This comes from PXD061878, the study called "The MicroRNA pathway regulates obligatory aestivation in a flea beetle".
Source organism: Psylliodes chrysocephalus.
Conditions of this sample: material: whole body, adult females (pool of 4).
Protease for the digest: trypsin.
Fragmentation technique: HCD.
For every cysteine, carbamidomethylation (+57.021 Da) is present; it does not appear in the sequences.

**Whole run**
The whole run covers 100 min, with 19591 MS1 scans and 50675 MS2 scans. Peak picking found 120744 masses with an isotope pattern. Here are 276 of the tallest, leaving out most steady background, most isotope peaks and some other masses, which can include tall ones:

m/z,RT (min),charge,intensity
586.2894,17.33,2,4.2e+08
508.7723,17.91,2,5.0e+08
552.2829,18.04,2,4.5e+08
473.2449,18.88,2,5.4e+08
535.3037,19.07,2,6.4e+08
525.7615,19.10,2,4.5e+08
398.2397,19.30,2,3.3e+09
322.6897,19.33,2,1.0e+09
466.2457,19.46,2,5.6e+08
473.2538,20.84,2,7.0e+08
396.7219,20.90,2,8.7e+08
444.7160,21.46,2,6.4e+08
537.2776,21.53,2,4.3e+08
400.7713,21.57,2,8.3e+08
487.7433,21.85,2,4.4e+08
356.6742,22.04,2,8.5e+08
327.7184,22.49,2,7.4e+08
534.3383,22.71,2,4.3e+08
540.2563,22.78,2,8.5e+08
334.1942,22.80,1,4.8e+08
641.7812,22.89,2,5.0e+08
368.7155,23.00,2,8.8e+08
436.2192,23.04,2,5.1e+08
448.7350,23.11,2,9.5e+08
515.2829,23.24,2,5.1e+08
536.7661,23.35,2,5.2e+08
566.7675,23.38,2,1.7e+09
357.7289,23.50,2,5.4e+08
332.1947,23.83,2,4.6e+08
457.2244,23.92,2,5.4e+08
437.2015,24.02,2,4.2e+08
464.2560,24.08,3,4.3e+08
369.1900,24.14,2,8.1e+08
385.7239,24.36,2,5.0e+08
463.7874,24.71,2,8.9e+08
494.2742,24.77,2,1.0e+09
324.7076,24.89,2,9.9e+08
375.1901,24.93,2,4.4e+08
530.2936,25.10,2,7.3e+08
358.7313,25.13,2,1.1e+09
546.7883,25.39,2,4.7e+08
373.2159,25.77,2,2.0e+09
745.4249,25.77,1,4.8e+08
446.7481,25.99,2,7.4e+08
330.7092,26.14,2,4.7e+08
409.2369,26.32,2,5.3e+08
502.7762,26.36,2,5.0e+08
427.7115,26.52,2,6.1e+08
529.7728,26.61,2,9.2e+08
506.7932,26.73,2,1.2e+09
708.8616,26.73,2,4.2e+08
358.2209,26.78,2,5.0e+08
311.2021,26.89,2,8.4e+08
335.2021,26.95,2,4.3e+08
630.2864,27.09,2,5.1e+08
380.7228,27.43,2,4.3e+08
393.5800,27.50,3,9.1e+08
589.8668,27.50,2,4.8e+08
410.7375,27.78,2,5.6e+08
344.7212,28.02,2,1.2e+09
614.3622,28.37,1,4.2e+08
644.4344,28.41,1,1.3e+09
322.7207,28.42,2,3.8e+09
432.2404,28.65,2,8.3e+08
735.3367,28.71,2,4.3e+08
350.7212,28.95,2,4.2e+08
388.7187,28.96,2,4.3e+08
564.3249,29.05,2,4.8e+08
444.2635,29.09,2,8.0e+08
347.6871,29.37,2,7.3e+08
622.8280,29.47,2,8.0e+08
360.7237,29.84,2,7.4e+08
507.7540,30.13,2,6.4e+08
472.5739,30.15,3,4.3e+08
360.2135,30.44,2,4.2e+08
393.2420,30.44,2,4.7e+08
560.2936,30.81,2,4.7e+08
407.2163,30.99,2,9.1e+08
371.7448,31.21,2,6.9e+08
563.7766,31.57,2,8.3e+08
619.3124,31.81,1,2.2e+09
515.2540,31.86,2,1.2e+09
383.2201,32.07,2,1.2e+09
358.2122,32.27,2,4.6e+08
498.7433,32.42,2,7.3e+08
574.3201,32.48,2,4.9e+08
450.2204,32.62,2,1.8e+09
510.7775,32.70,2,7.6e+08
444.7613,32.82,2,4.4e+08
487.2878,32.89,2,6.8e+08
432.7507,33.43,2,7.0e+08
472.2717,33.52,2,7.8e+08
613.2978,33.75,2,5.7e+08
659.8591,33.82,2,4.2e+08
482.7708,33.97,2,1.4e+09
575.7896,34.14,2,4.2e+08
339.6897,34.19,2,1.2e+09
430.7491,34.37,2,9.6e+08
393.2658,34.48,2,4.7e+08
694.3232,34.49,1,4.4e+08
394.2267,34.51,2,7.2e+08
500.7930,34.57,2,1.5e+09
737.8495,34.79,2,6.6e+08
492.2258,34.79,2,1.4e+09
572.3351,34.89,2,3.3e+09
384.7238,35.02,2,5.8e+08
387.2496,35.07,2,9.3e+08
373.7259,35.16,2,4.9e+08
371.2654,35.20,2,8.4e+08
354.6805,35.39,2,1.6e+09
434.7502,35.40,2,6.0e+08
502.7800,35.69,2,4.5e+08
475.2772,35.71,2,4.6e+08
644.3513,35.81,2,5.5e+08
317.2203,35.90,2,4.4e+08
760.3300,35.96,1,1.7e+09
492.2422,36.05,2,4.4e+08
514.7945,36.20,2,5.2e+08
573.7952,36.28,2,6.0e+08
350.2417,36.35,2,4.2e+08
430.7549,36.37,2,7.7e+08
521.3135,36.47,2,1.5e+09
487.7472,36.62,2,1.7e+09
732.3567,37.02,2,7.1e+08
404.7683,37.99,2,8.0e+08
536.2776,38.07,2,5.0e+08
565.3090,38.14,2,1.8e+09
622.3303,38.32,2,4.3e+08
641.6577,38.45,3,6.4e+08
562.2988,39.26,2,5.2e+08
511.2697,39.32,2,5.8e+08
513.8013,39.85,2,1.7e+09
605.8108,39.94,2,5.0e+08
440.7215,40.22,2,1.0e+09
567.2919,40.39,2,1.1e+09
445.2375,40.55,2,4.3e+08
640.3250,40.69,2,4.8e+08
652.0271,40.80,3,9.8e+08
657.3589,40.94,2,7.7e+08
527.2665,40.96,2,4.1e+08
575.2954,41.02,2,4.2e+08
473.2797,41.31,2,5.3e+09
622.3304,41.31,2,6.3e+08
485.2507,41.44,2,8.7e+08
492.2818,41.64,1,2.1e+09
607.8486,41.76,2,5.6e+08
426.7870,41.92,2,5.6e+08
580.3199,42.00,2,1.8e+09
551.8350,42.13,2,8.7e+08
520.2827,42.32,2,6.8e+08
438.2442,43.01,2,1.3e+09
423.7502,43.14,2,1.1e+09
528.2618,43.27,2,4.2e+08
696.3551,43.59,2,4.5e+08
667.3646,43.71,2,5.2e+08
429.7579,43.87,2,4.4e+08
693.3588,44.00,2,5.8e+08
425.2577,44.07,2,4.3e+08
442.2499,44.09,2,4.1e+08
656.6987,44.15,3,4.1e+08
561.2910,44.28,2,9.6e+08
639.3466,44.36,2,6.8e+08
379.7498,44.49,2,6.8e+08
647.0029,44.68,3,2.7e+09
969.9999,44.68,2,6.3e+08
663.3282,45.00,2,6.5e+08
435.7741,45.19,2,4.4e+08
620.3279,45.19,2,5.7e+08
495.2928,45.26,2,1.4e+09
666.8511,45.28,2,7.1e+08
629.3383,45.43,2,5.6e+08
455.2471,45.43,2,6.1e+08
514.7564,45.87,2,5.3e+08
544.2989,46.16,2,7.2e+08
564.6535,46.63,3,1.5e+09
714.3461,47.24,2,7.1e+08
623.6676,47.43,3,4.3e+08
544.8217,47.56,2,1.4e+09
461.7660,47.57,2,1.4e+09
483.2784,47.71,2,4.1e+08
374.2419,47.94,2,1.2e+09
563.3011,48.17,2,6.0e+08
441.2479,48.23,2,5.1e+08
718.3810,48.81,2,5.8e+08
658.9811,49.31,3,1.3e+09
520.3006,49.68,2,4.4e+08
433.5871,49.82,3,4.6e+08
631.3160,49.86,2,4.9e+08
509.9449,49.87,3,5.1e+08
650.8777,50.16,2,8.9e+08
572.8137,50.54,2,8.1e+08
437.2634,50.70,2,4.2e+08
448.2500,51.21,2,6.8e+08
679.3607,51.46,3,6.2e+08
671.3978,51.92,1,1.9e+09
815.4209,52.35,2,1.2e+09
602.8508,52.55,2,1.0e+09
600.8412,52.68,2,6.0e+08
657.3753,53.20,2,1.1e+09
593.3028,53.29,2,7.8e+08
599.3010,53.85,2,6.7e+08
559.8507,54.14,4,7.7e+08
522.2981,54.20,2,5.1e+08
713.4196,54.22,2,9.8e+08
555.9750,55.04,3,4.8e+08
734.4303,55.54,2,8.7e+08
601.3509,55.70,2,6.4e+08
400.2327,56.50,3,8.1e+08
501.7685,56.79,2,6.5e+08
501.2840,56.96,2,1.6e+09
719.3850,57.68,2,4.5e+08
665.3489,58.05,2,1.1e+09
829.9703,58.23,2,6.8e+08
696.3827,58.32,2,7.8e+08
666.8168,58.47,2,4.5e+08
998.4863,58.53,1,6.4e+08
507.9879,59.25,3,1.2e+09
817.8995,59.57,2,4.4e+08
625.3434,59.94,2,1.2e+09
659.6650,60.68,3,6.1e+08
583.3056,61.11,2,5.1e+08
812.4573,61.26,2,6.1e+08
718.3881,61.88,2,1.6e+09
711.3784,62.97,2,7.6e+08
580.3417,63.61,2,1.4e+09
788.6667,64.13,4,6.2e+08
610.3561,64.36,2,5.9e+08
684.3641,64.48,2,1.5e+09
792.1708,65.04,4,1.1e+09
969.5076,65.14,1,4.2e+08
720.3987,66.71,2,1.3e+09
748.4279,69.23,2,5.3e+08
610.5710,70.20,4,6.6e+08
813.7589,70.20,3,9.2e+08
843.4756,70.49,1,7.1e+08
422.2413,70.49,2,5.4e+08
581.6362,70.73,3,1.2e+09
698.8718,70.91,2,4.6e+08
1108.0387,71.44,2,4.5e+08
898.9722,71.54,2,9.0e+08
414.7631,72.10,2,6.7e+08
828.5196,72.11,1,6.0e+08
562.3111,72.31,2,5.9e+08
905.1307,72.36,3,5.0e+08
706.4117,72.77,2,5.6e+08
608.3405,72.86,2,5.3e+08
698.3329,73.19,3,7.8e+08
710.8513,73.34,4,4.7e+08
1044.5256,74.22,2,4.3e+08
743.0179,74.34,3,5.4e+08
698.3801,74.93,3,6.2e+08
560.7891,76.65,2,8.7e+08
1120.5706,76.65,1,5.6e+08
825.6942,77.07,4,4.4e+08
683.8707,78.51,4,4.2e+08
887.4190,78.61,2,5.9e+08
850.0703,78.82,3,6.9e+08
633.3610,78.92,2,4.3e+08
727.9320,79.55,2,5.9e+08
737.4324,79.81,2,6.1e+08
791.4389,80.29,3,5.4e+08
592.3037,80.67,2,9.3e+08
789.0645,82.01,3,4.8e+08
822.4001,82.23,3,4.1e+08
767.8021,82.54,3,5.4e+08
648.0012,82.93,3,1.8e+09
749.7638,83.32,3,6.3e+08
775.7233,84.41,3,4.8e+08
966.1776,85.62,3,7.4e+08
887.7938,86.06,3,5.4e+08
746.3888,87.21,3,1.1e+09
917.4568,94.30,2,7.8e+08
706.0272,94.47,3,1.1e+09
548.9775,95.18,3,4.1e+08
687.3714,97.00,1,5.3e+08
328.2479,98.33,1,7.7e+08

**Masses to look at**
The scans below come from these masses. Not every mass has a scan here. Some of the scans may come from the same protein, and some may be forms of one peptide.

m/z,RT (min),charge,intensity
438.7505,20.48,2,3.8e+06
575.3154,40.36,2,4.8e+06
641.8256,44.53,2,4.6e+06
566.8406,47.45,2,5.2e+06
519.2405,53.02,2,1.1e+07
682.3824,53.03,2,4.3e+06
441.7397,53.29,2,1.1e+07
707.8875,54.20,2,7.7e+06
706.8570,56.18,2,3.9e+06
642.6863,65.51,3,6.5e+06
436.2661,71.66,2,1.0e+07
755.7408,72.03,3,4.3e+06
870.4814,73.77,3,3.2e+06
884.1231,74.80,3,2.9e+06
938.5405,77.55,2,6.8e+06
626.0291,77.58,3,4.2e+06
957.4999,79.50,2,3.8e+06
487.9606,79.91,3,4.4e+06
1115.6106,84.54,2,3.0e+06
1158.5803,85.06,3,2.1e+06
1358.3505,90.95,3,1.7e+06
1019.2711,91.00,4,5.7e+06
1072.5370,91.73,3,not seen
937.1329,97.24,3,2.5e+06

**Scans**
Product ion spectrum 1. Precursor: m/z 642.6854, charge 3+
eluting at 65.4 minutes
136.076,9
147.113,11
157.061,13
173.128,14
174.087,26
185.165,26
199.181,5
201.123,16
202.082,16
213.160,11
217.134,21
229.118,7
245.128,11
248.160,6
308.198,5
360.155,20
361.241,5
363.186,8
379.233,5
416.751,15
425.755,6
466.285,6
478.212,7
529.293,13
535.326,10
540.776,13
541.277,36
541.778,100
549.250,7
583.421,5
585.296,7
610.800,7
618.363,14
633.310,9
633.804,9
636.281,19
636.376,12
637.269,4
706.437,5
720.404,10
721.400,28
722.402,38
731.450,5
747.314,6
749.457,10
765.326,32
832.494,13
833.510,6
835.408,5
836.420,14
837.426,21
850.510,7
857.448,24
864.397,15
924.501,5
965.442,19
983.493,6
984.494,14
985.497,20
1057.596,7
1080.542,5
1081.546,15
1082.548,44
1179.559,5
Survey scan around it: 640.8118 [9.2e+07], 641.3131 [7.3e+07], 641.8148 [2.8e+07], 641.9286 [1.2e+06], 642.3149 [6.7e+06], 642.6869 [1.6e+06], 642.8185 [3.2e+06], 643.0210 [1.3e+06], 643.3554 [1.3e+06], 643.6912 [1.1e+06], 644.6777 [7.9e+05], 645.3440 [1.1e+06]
Proposed peptide: VIPPLAGVTITVESADSEK 0.99
Matched peaks:
147.113  y1
185.165  a2
213.160  b2
308.198  internal-IPP
363.186  y3
379.233  internal-PPLA
478.212  y4
535.326  internal-PPLAGV
549.250  y5
636.281  y6
747.314  y7-H2O
765.326  y7
857.448  y17(2+)
864.397  y8
965.442  y9
1179.559  y11

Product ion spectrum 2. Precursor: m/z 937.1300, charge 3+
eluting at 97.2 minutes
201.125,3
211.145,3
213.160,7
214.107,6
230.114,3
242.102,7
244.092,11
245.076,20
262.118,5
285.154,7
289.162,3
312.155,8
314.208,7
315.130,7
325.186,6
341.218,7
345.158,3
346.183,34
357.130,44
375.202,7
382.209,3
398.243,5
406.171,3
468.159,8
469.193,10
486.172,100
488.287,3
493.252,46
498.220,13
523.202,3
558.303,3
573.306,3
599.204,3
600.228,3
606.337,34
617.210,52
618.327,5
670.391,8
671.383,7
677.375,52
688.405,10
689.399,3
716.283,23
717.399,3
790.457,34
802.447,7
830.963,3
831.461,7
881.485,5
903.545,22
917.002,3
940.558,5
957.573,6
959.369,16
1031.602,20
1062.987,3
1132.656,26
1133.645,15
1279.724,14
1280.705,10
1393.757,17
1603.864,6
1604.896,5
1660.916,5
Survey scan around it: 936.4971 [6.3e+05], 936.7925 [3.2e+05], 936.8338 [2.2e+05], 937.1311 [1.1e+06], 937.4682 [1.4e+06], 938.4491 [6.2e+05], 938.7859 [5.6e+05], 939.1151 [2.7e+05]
Proposed peptide: no peptide assigned

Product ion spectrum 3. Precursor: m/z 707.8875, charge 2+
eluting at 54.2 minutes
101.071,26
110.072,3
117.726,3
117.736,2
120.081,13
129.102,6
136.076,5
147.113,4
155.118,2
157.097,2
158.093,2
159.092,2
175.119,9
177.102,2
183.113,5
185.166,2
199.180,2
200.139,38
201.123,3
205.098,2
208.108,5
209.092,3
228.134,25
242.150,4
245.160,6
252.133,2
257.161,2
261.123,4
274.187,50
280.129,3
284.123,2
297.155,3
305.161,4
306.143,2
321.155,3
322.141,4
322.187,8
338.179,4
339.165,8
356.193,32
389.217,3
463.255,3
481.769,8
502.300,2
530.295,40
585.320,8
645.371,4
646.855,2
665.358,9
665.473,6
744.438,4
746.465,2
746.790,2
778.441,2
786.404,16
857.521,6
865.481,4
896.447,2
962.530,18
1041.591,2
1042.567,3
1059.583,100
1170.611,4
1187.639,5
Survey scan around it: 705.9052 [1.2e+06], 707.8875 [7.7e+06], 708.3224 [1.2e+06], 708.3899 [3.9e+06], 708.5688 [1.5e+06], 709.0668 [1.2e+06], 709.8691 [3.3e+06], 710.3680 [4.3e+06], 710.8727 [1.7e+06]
Proposed peptide: NLQPPSIYIDVR 0.99
Matched peaks:
101.071  immonium Q
136.076  immonium Y
158.093  y1-NH3
175.119  y1
183.113  internal-SI-H2O
200.139  a2
201.123  internal-SI
228.134  b2
242.150  internal-LQ
257.161  y2-NH3
274.187  y2
338.179  b3-H2O
339.165  b3-NH3
356.193  b3
389.217  y3
481.769  y8(2+)
502.300  y4
530.295  y9(2+)
585.320  y10-H2O(2+)
665.358  y5
778.441  y6
865.481  y7
896.447  b8-NH3
962.530  y8
1059.583  y9
1170.611  y10-NH3
1187.639  y10

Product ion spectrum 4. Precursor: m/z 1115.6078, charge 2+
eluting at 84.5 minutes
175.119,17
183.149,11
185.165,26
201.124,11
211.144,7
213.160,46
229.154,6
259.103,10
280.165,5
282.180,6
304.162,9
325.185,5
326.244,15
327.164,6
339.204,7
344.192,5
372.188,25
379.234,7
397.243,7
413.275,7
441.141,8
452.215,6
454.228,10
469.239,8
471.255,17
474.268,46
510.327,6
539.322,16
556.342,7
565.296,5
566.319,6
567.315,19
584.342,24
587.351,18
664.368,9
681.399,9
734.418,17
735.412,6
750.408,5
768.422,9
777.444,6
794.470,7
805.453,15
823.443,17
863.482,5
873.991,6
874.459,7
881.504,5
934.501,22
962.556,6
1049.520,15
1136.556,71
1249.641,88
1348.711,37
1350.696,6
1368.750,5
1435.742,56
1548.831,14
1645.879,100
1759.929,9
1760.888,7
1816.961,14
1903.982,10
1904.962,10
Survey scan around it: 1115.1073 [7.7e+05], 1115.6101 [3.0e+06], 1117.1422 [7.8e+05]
Proposed peptide: IVLSGNPLSVISDEAFIGLER via the M+1 peak 0.99
Matched peaks:
175.119  y1
183.149  internal-PL-CO
185.165  a2
201.124  internal-LS
211.144  internal-PL
213.160  b2
259.103  internal-SGN
304.162  y2
325.185  internal-NPL
326.244  b3
372.188  internal-LSGN
397.243  internal-PLSV
413.275  b4
474.268  y4
510.327  internal-PLSVI
556.342  a6
567.315  b6-NH3
584.342  b6
587.351  y5
664.368  b7-NH3
681.399  b7
734.418  y6
777.444  b8-NH3
794.470  b8
805.453  y7
823.443  y15(2+)
881.504  b9
934.501  y8
962.556  b10-H2O
1049.520  y9
1136.556  y10
1249.641  y11
1348.711  y12
1435.742  y13
1548.831  y14
1645.879  y15
1759.929  y16
1816.961  y17
1903.982  y18

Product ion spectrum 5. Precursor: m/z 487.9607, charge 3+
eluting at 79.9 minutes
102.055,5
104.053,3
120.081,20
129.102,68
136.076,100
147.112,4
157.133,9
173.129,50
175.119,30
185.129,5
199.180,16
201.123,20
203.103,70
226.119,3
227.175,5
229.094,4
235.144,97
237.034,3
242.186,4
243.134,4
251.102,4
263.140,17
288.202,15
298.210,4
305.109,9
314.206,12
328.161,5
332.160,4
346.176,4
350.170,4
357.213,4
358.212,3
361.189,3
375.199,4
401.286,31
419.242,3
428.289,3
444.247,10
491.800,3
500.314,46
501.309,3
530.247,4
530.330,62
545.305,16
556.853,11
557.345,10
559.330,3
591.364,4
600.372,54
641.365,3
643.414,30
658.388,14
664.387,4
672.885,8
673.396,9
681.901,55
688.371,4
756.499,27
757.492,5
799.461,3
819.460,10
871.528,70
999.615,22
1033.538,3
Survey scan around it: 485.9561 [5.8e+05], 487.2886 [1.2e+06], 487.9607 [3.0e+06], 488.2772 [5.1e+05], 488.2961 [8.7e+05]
Proposed peptide: VYSLKDLLELLR 0.99
Matched peaks:
102.055  immonium E
136.076  immonium Y
173.129  internal-SL-CO
175.119  y1
199.180  internal-LL-CO
201.123  internal-SL
227.175  internal-LL
235.144  a2
242.186  internal-LK
243.134  internal-LE
251.102  internal-YS
263.140  b2
288.202  y2
332.160  b3-H2O
350.170  b3
357.213  internal-LKD
401.286  y3
444.247  internal-SLKD
491.800  y8-NH3(2+)
500.314  y8(2+)
530.330  y4
556.853  y9(2+)
591.364  y10-H2O(2+)
600.372  y10(2+)
643.414  y5
673.396  y11-NH3(2+)
681.901  y11(2+)
688.371  b6-H2O
756.499  y6
819.460  b7
871.528  y7
999.615  y8

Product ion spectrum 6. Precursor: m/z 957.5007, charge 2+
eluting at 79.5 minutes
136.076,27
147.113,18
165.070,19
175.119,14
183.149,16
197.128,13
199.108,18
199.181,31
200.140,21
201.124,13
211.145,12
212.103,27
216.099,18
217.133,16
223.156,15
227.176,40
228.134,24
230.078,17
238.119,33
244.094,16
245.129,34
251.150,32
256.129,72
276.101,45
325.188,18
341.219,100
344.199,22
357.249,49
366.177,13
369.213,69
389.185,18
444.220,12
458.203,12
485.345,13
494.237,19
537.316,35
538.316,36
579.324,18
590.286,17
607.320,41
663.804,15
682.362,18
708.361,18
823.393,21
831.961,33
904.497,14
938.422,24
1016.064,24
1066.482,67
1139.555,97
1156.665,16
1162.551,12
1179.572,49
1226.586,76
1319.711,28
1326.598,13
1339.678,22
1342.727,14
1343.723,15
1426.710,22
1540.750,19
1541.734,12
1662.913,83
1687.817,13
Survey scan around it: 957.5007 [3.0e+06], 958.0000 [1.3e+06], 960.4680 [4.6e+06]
Proposed peptide: ILFNSLSPSEYFLRPM 0.85
Matched peaks:
136.076  immonium Y
199.181  a2
227.176  b2
1139.555  y9
1226.586  y10
1339.678  y11
1426.710  y12
1540.750  y13
1687.817  y14

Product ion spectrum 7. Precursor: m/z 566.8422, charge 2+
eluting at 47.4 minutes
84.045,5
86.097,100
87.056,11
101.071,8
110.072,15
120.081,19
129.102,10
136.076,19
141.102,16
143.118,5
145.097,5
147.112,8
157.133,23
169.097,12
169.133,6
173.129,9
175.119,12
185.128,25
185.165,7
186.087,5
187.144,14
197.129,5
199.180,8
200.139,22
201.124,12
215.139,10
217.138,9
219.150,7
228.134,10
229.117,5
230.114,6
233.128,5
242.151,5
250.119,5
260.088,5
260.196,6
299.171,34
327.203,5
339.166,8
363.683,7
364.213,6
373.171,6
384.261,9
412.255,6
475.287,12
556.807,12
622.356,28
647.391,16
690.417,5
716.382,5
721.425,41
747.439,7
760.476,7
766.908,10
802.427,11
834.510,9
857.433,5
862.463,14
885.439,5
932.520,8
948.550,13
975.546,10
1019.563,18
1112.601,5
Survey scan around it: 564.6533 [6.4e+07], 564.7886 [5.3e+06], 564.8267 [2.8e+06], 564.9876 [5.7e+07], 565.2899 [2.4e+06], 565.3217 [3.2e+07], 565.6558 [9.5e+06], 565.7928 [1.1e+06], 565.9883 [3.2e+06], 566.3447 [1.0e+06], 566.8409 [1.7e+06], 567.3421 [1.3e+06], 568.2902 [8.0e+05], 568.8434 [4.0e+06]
Proposed peptide: LANIVFSQLK 0.99
Matched peaks:
84.045  immonium Q-NH3
86.097  immonium L/I
87.056  immonium N
101.071  immonium Q
120.081  immonium F
129.102  y1-H2O
147.112  y1
157.133  a2
185.128  b2
186.087  internal-AN
200.139  internal-NI-CO
228.134  internal-NI
242.151  internal-QL
260.196  y2
299.171  b3
327.203  internal-NIV
384.261  a4
412.255  b4
475.287  y4
622.356  y5
721.425  y6
834.510  y7
948.550  y8

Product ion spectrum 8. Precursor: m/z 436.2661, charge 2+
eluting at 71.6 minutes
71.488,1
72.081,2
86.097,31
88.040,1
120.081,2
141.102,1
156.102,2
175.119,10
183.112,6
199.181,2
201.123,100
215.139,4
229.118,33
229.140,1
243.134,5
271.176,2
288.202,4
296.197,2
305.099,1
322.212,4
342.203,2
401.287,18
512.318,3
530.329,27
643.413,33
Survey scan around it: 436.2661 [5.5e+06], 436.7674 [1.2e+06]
Against scan 5, the neutral mass is about 590.34 Da lighter. Shared peaks include that scan's y1, y2, y3, y4 and y5. Shifted by that mass: scan 5's b7 to 229.118 (b2 here).
Proposed peptide: DLLELLR 0.99
Matched peaks:
86.097  immonium L/I
88.040  a1
175.119  y1
201.123  a2
215.139  internal-LE-CO
229.118  b2
243.134  internal-LE
271.176  y2-NH3
288.202  y2
322.212  y5(2+)
342.203  b3
401.287  y3
512.318  y4-H2O
530.329  y4
643.413  y5

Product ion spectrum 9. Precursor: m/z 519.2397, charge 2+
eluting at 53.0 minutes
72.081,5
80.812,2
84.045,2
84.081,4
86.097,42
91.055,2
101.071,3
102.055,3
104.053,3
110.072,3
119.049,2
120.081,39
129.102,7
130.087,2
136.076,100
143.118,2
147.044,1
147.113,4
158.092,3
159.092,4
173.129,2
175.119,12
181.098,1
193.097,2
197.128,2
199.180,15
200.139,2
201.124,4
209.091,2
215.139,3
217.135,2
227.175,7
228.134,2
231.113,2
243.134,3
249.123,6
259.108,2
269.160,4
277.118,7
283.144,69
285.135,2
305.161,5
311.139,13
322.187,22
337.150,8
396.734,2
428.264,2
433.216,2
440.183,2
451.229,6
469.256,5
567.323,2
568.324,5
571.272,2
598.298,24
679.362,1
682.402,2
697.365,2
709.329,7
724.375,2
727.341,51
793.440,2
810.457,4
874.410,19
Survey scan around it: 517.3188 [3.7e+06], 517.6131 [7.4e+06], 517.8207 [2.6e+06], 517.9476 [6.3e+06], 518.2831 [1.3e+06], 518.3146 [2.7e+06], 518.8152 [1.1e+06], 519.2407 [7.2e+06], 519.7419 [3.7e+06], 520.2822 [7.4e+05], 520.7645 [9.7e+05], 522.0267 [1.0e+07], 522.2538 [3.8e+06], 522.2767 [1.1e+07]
Proposed peptide: YFEFEFR 0.99
Matched peaks:
84.045  immonium E-H2O
102.055  immonium E
120.081  immonium F
136.076  immonium Y
158.092  y1-NH3
175.119  y1
249.123  internal-FE-CO
259.108  internal-FE-H2O
277.118  internal-FE
283.144  a2
305.161  y2-NH3
311.139  b2
322.187  y2
433.216  y3-H2O
440.183  b3
451.229  y3
598.298  y4
709.329  y5-H2O
727.341  y5
874.410  y6

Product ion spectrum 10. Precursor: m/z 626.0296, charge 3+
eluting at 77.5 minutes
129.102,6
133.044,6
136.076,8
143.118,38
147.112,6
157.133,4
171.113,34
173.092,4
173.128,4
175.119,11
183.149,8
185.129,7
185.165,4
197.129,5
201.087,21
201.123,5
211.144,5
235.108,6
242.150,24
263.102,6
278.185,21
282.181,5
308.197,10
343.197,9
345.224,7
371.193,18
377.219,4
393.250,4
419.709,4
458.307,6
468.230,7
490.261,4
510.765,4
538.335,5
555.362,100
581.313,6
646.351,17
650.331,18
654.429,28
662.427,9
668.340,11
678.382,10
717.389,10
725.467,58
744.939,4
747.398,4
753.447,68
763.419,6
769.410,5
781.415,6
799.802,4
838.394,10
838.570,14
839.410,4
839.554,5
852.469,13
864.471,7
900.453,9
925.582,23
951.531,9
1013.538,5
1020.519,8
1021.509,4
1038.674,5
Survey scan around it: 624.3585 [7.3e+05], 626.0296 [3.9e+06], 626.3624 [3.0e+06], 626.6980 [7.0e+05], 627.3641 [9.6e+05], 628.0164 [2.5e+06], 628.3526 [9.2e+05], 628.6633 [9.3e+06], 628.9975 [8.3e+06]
Proposed peptide: AVAEPPLCLSIAVPLAVR 0.99
Matched peaks:
133.044  immonium C(cam)
143.118  a2
157.133  internal-IA-CO
171.113  b2
173.092  internal-AE-CO
173.128  internal-LS-CO
175.119  y1
185.129  internal-IA
197.129  internal-VP
201.087  internal-AE
201.123  internal-LS
242.150  b3
278.185  y5(2+)
282.181  internal-PLA
308.197  internal-PPL
343.197  a4
345.224  y3
371.193  b4
458.307  y4
468.230  internal-PPLC
538.335  y5-NH3
555.362  y5
581.313  internal-PPLCL
654.429  y6
668.340  internal-PPLCLS
678.382  b7
725.467  y7
744.939  y14-NH3(2+)
753.447  y14(2+)
925.582  y9
1020.519  b10-H2O
1038.674  y10
Probable co-eluting peptide: LPGISETAMIFAGVDVTR, 3+, precursor 626.33. Ions: b2 211.144, y4 490.261, y6 646.351, y7 717.389, b8 769.410, b9 900.453, b10 1013.538

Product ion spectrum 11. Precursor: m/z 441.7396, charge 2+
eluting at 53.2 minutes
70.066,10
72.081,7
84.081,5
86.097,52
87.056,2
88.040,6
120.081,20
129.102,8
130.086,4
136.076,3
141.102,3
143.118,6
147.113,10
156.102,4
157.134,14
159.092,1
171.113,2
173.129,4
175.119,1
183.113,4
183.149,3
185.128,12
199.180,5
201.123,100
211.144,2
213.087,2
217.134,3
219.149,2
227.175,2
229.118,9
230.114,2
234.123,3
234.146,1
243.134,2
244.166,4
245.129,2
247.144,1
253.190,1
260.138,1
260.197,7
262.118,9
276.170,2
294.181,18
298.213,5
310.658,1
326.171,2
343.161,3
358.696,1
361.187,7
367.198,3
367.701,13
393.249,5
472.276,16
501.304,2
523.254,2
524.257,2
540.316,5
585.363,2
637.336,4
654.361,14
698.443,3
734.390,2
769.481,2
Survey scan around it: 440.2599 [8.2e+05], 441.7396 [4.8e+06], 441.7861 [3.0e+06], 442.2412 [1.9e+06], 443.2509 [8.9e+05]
Proposed peptide: DINFVFK 0.99
Matched peaks:
72.081  immonium V
84.081  immonium K-NH3
86.097  immonium L/I
87.056  immonium N
88.040  a1
120.081  immonium F
129.102  y1-H2O
130.086  y1-NH3
147.113  y1
201.123  a2
219.149  internal-FV-CO
229.118  b2
234.123  internal-NF-CO
247.144  internal-FV
262.118  internal-NF
276.170  y2-H2O
294.181  y2
343.161  b3
361.187  internal-NFV
393.249  y3
540.316  y4
637.336  y5-NH3
654.361  y5

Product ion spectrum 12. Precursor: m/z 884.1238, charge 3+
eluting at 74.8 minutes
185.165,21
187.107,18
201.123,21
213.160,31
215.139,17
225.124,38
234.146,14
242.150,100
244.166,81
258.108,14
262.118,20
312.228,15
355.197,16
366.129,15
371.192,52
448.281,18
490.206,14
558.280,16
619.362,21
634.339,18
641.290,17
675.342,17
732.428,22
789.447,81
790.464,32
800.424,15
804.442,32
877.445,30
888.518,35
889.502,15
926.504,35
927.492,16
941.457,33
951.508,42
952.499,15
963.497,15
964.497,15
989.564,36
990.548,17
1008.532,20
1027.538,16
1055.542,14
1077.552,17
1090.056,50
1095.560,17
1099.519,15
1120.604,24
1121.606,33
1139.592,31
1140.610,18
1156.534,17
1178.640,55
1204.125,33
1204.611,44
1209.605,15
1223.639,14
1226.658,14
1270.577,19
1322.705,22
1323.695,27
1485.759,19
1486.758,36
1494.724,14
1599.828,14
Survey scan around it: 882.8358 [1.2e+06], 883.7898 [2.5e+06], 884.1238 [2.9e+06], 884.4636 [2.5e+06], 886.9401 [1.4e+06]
Proposed peptide: DVTELISHSINDTSFTVGGNITISK via the M+2 peak 0.90
Matched peaks:
187.107  a2
234.146  y2
448.281  y4
558.280  b5
732.428  y7
789.447  y8
877.445  y17(2+)
888.518  y9
989.564  y10
1077.552  b10-H2O
1095.560  b10
1209.605  b11
1223.639  y12
1494.724  b14-H2O

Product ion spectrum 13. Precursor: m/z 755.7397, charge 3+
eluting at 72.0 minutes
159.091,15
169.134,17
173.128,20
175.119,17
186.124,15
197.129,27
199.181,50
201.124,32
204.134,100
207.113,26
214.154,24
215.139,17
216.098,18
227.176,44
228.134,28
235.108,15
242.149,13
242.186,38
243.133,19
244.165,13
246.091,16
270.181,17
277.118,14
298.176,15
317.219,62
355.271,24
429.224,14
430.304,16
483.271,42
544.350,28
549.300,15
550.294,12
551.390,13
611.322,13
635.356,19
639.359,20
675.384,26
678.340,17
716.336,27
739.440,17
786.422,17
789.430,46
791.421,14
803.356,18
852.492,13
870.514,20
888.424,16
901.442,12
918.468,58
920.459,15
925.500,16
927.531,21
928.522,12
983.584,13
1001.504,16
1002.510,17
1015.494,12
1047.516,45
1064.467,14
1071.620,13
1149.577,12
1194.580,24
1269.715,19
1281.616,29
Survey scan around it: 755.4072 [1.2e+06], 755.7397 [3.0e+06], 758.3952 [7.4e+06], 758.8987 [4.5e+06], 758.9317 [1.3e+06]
Proposed peptide: LKLPVTMSLSFEENMNIIGK via the M+1 peak 0.99
Matched peaks:
169.134  b3-H2O(2+)
173.128  internal-VT-CO
186.124  y2-H2O
197.129  internal-PV
199.181  internal-II-CO
201.124  internal-VT
204.134  y2
207.113  internal-SF-CO
227.176  internal-II
228.134  internal-NI
235.108  internal-SF
242.186  b2
246.091  internal-NM
277.118  internal-FE
298.176  internal-PVT
317.219  y3
355.271  b3
430.304  y4
544.350  y5
551.390  b5
675.384  y6
786.422  b14-H2O(2+)
789.430  y7
852.492  b8-H2O
870.514  b8
901.442  y8-NH3
918.468  y8
983.584  b9
1047.516  y9
1194.580  y10
1281.616  y11

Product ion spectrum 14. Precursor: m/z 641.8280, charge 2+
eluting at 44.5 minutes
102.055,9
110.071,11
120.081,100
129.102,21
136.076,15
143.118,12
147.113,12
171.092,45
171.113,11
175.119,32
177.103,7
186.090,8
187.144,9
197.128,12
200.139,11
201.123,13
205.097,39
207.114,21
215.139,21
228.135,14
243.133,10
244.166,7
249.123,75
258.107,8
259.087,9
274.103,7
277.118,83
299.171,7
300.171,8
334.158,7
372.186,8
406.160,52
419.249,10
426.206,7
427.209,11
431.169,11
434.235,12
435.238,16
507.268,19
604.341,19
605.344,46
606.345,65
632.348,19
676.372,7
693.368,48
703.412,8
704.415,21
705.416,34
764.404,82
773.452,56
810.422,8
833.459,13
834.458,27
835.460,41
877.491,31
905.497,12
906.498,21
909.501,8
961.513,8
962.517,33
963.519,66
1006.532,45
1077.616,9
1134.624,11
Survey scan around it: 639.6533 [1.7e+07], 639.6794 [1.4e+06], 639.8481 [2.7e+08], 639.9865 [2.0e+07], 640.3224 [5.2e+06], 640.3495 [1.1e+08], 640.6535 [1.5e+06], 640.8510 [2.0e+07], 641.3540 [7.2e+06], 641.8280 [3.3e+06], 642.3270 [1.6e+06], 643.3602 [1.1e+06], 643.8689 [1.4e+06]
Proposed peptide: FEEIASVNFAR 0.99
Matched peaks:
102.055  immonium E
120.081  immonium F
175.119  y1
215.139  internal-EI-CO
243.133  internal-EI
249.123  a2
277.118  b2
372.186  internal-ASVN
406.160  b3
507.268  y4
693.368  y6
764.404  y7
877.491  y8
1006.532  y9

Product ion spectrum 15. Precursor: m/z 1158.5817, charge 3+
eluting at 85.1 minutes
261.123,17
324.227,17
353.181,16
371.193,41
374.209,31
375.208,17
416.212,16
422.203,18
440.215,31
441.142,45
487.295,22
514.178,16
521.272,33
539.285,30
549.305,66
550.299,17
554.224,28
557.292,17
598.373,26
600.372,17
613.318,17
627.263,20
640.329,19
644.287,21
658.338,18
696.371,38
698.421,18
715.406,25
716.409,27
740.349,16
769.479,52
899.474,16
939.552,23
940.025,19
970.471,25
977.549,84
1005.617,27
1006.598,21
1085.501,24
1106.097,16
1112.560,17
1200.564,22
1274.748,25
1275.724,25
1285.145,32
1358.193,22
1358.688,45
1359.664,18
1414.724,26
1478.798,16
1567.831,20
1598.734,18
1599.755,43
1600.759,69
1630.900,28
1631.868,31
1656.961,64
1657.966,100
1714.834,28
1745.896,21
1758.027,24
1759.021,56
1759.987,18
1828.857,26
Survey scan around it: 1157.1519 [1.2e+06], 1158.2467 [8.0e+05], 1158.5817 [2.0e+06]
Proposed peptide: AESENLLFDETNIHIDPSLN(+0.98)ELPAIFPSAFK via the M+1 peak 0.20; AESENLLFDETNIHIDPSLNELPAIFPSAFK via the M+2 peak 0.20; AESENLLFDETN(+0.98)IHIDPSLNELPAIFPSAFK via the M+1 peak 0.15
Matched peaks (first sequence):
514.178  b5-NH3
549.305  y5
627.263  b6-NH3
644.287  b6
696.371  y6
740.349  b7-NH3
977.549  y9
1285.145  y23(2+)
1358.688  y24(2+)
1631.868  y15

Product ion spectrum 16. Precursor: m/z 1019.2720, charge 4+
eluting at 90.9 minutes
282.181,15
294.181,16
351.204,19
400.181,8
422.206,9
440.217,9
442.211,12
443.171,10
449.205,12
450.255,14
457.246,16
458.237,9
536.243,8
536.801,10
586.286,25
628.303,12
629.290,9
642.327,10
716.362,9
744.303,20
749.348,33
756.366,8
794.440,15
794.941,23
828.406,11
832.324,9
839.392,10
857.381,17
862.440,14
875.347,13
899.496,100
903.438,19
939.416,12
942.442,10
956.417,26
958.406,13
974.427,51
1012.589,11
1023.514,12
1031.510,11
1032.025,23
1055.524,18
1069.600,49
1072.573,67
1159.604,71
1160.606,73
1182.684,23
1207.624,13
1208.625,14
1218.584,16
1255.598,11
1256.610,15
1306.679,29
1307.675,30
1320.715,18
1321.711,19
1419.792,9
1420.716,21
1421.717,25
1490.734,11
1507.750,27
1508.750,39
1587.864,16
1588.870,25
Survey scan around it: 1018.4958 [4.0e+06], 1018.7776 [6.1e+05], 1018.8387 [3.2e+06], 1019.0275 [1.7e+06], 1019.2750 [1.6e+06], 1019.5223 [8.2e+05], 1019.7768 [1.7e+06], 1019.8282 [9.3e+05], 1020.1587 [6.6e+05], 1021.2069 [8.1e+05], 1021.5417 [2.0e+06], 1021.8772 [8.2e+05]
Proposed peptide: VVPTEDSVDIYPSSQWMDVSQLAAATVLGIPSNQINVK via the M+2 peak 0.60
Matched peaks:
450.255  y8(2+)
899.496  y8
942.442  b9
1055.524  b10
1069.600  y10
1182.684  y11
1218.584  b11

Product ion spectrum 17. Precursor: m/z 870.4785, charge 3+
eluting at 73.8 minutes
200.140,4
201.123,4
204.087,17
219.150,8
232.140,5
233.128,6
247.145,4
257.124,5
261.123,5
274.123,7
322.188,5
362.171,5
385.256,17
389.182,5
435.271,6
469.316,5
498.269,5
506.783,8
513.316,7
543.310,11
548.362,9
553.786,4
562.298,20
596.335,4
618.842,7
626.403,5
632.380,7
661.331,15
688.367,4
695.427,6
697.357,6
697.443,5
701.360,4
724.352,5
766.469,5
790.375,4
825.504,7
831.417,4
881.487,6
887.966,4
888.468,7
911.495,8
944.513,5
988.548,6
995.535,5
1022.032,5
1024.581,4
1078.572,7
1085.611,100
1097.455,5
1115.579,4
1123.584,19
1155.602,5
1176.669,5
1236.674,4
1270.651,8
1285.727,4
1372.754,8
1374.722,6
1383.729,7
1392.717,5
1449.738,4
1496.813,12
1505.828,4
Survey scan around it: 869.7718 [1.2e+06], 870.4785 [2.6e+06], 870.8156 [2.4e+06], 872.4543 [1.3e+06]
Proposed peptide: LAHLIFADNQLSSIPYQALQPLR via the M+1 peak 0.99
Matched peaks:
201.123  internal-LS
233.128  internal-PY-CO
261.123  internal-PY
322.188  b3
385.256  y3
389.182  internal-PYQ
435.271  b4
498.269  b9(2+)
513.316  y4
543.310  y9(2+)
548.362  b5
553.786  b10-NH3(2+)
562.298  b10(2+)
618.842  b11(2+)
626.403  y5
695.427  b6
697.357  b13-NH3(2+)
697.443  y6
701.360  internal-PYQALQ
766.469  b7
825.504  y7
881.487  b8
988.548  y8
995.535  b9
1022.032  y18-H2O(2+)
1078.572  y19-H2O(2+)
1085.611  y9
1123.584  b10
1236.674  b11
1285.727  y11
1372.754  y12
1392.717  b13-H2O
1505.828  b14-H2O

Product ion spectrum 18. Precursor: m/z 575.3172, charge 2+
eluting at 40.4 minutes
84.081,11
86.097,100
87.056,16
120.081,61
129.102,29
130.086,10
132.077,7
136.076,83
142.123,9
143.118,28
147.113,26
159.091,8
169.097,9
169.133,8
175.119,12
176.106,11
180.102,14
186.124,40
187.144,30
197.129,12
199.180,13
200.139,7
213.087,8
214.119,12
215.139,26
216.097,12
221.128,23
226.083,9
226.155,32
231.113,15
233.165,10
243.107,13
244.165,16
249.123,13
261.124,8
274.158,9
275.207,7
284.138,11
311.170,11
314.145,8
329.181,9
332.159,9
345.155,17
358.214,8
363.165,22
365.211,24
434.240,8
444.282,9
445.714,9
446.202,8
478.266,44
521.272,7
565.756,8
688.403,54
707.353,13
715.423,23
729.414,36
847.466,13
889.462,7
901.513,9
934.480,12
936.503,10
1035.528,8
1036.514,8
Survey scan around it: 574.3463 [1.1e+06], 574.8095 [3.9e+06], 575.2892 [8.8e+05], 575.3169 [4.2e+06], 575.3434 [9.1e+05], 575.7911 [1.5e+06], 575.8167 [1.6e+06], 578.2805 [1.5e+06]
Proposed peptide: FTNVPLPYAK 0.99
Matched peaks:
84.081  immonium K-NH3
86.097  immonium L/I
87.056  immonium N
120.081  immonium F
129.102  y1-H2O
130.086  y1-NH3
136.076  immonium Y
147.113  y1
169.133  internal-VP-CO
186.124  internal-NV-CO
197.129  internal-VP
200.139  y2-H2O
214.119  internal-NV
216.097  internal-TN
221.128  a2
231.113  b2-H2O
249.123  b2
261.124  internal-PY
311.170  internal-NVP
332.159  internal-PYA
345.155  b3-H2O
363.165  b3
478.266  y4
688.403  y6
901.513  y8

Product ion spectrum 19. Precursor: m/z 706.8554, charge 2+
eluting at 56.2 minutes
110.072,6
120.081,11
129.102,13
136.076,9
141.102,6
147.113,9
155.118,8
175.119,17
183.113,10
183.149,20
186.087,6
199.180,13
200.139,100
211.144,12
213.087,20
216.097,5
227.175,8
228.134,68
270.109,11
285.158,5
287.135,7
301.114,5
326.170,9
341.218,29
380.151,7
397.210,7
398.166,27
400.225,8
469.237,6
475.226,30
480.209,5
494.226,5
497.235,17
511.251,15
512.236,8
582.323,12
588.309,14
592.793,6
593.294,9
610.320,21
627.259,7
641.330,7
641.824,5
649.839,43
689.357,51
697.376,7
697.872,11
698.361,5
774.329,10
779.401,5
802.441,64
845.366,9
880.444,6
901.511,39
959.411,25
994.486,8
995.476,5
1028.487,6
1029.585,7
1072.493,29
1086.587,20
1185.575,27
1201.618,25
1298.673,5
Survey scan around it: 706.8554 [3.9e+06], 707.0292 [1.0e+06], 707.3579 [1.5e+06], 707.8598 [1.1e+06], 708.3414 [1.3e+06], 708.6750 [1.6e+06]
Proposed peptide: NIILNAFDDSYK 0.99
Matched peaks:
120.081  immonium F
129.102  y1-H2O
136.076  immonium Y
147.113  y1
186.087  internal-NA
199.180  internal-II-CO
200.139  a2
227.175  internal-II
228.134  b2
341.218  b3
397.210  y3
480.209  y8(2+)
494.226  y4-H2O
512.236  y4
593.294  y10(2+)
627.259  y5
641.330  y11-NH3(2+)
649.839  y11(2+)
774.329  y6
845.366  y7
959.411  y8
1072.493  y9
1185.575  y10
1298.673  y11

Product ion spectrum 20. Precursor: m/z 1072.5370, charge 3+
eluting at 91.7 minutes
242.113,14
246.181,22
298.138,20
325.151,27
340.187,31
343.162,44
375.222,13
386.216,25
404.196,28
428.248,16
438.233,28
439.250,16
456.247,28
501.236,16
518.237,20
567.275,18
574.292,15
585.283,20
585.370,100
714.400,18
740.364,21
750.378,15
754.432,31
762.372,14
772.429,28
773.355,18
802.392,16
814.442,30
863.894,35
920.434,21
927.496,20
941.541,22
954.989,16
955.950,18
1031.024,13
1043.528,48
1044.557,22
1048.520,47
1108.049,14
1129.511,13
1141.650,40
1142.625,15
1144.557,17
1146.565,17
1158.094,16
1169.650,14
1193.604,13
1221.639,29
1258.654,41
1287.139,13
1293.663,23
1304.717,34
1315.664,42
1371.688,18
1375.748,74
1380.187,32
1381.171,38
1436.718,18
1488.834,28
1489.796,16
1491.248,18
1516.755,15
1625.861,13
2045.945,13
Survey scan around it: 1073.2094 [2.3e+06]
Proposed peptide: SPGTLEGMGAVESIMEHIAYSLNLEPIEVK via the M+1 peak 0.99
Matched peaks:
242.113  b3
246.181  y2
325.151  b4-H2O
340.187  internal-LEP
343.162  b4
375.222  y3
428.248  a5
438.233  b5-H2O
456.247  b5
567.275  b6-H2O
585.283  b6
585.370  y5
714.400  y6
773.355  b8
863.894  b17(2+)
920.434  b18(2+)
941.541  y8
955.950  b19(2+)
1043.528  y18(2+)
1108.049  y19(2+)
1129.511  b12
1141.650  y10
1221.639  y22(2+)
1287.139  y23(2+)
1304.717  y11
1315.664  y24(2+)
1371.688  y25-NH3(2+)
1375.748  y12
1380.187  y25(2+)
1436.718  y26(2+)
1488.834  y13
1625.861  y14

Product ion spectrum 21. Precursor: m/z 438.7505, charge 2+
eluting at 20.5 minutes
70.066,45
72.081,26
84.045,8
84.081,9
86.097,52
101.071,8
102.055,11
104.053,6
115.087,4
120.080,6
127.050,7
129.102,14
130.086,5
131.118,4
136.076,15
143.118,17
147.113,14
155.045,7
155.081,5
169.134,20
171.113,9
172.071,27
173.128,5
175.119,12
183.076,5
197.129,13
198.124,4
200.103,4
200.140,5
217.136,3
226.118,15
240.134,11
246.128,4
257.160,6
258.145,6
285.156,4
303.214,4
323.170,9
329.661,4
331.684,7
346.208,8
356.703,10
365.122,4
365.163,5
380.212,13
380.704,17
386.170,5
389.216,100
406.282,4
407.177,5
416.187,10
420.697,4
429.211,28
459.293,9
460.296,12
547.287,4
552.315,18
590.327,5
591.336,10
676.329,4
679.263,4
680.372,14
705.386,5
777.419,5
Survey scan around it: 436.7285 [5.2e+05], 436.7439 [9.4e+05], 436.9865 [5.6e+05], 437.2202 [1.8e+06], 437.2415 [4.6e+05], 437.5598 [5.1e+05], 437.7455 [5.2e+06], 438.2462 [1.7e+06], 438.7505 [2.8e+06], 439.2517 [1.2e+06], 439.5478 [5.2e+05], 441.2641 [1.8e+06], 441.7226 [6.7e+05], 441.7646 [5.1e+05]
Proposed peptide: VPQTYLR 0.90
Matched peaks:
70.066  immonium P
72.081  immonium V
84.045  immonium Q-NH3
86.097  immonium L/I
101.071  immonium Q
136.076  immonium Y
169.134  a2
175.119  y1
197.129  b2
198.124  internal-PQ-CO
226.118  internal-PQ
331.684  y5-H2O(2+)
380.212  y6-H2O(2+)
380.704  y6-NH3(2+)
389.216  y6(2+)
552.315  y4
680.372  y5
777.419  y6

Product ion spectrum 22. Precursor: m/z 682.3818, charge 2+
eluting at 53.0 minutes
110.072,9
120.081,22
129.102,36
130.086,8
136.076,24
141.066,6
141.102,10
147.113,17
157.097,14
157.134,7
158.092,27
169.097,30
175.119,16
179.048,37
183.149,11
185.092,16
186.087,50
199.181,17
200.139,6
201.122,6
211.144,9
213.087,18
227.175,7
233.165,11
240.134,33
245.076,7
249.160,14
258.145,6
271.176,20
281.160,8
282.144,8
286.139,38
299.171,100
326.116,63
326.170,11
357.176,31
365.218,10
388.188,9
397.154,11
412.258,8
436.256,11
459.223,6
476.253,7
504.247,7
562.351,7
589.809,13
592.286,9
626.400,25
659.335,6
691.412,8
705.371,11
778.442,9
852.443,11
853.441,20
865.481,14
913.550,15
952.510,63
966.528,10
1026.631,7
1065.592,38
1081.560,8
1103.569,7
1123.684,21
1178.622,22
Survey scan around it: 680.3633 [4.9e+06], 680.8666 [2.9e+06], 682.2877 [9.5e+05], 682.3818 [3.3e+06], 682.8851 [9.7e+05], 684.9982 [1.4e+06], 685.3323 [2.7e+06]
Proposed peptide: NALISSSAALAAFK 0.99
Matched peaks:
120.081  immonium F
129.102  y1-H2O
130.086  y1-NH3
147.113  y1
158.092  a2
186.087  b2
271.176  a3
281.160  b3-H2O
282.144  b3-NH3
299.171  b3
365.218  y3
412.258  b4
436.256  y4
691.412  y7
778.442  y8
865.481  y9
952.510  y10
1065.592  y11

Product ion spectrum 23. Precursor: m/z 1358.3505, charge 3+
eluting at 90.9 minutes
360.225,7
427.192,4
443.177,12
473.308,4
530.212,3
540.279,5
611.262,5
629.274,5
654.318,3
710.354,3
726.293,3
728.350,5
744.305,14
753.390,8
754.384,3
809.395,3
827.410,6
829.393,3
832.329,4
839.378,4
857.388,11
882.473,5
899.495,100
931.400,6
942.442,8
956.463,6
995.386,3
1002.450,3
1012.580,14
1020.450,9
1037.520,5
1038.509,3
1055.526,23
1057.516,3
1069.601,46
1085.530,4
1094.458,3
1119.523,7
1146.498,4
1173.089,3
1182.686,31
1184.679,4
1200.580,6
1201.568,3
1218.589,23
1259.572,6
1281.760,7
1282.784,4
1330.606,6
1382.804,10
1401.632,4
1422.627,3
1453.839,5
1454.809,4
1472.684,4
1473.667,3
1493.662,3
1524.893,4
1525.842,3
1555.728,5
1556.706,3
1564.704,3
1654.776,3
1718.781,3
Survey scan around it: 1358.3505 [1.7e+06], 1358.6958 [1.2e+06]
Proposed peptide: VVPTEDSVDIYPSSQ(+0.98)WMDVSQLAAATVLGIPSNQINVK 0.50; VVPTEDSVDIYPSSQWMDVSQ(+0.98)LAAATVLGIPSNQINVK 0.25; VVPTEDSVDIYPSSQWMDVSQLAAATVLGIPSNQINVK via the M+1 peak 0.15
Matched peaks (first sequence):
360.225  y3
427.192  internal-PSNQ
443.177  internal-PTED
473.308  y4
530.212  internal-PTEDS
540.279  internal-PSNQI
629.274  internal-PTEDSV
654.318  internal-PSNQIN
728.350  b7
827.410  b8
882.473  y8-NH3
899.495  y8
942.442  b9
1012.580  y9
1037.520  b10-H2O
1055.526  b10
1069.601  y10
1182.686  y11
1200.580  b11-H2O
1218.589  b11
1281.760  y12
1382.804  y13
1453.839  y14

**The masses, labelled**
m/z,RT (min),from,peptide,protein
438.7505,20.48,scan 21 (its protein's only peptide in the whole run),VPQTYLR,Large ribosomal subunit protein bL21m (A0A9P0G8A8) (rests on one peptide)
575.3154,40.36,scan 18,FTNVPLPYAK,Nodal modulator 1 (A0A9P0GB56)
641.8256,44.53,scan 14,FEEIASVNFAR,FACT complex subunit SSRP1 (A0A9P0CPI6)
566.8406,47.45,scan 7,LANIVFSQLK,Nodal modulator 1 (A0A9P0GB56)
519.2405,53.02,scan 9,YFEFEFR,Nodal modulator 1 (A0A9P0GB56)
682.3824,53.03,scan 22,NALISSSAALAAFK,Indole-3-acetaldehyde oxidase (A0A9P0GDF5)
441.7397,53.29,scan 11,DINFVFK,Nodal modulator 1 (A0A9P0GB56)
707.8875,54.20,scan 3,NLQPPSIYIDVR,Indole-3-acetaldehyde oxidase (A0A9P0GDF5)
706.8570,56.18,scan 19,NIILNAFDDSYK,Indole-3-acetaldehyde oxidase (A0A9P0GDF5)
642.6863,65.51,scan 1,VIPPLAGVTITVESADSEK,Nodal modulator 1 (A0A9P0GB56)
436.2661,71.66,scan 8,DLLELLR,Indole-3-acetaldehyde oxidase (A0A9P0GDF5)
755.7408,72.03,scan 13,LKLPVTMSLSFEENMNIIGK via the M+1 peak,Indole-3-acetaldehyde oxidase (A0A9P0GDF5)
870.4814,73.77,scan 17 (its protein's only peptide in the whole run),LAHLIFADNQLSSIPYQALQPLR via the M+1 peak,Regulatory protein zeste (A0A9P0D6A4) (rests on one peptide)
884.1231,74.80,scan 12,DVTELISHSINDTSFTVGGNITISK via the M+2 peak,Indole-3-acetaldehyde oxidase (A0A9P0GDF5)
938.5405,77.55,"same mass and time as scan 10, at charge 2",AVAEPPLCLSIAVPLAVR,Indole-3-acetaldehyde oxidase (A0A9P0GDF5)
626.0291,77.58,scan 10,AVAEPPLCLSIAVPLAVR,Indole-3-acetaldehyde oxidase (A0A9P0GDF5)
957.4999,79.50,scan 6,ILFNSLSPSEYFLRPM,Nodal modulator 1 (A0A9P0GB56)
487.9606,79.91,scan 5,VYSLKDLLELLR,Indole-3-acetaldehyde oxidase (A0A9P0GDF5)
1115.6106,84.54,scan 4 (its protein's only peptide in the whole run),IVLSGNPLSVISDEAFIGLER via the M+1 peak,Regulatory protein zeste (A0A9P0D6A4) (rests on one peptide)
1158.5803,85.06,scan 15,AESENLLFDETNIHIDPSLN(+0.98)ELPAIFPSAFK via the M+1 peak (only a guess),"Nodal modulator 1 (A0A9P0GB56), if the peptide is right"
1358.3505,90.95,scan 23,VVPTEDSVDIYPSSQ(+0.98)WMDVSQLAAATVLGIPSNQINVK (uncertain),Indole-3-acetaldehyde oxidase (A0A9P0GDF5)
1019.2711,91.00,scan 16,VVPTEDSVDIYPSSQWMDVSQLAAATVLGIPSNQINVK via the M+2 peak (uncertain),"Indole-3-acetaldehyde oxidase (A0A9P0GDF5), if the peptide is right"
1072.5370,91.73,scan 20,SPGTLEGMGAVESIMEHIAYSLNLEPIEVK via the M+1 peak,Indole-3-acetaldehyde oxidase (A0A9P0GDF5)
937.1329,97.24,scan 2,unassigned,-

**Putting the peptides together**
- Scans 1, 6, 7, 9, 11 and 18: 6 peptides of Nodal modulator 1 (PSYICH_LOCUS4463, A0A9P0GB56). These scans cover residues 108-114, 321-330, 466-475, 726-744, 831-846 and 1067-1073 of its 1164 residues. Scan 15 may belong here too.
- Scans 3, 5, 8, 10, 12, 13, 19, 20, 22 and 23: 10 peptides of Indole-3-acetaldehyde oxidase (PSYICH_LOCUS11867, A0A9P0GDF5). These scans cover residues 211-222, 242-278, 373-384, 712-749, 764-797, 870-899 and 1192-1209 of its 1252 residues. Scan 16 may belong here too.
- Scans 4 and 17: 2 peptides of Regulatory protein zeste (PSYICH_LOCUS14759, A0A9P0D6A4). These scans cover residues 336-356 and 456-478 of its 1400 residues.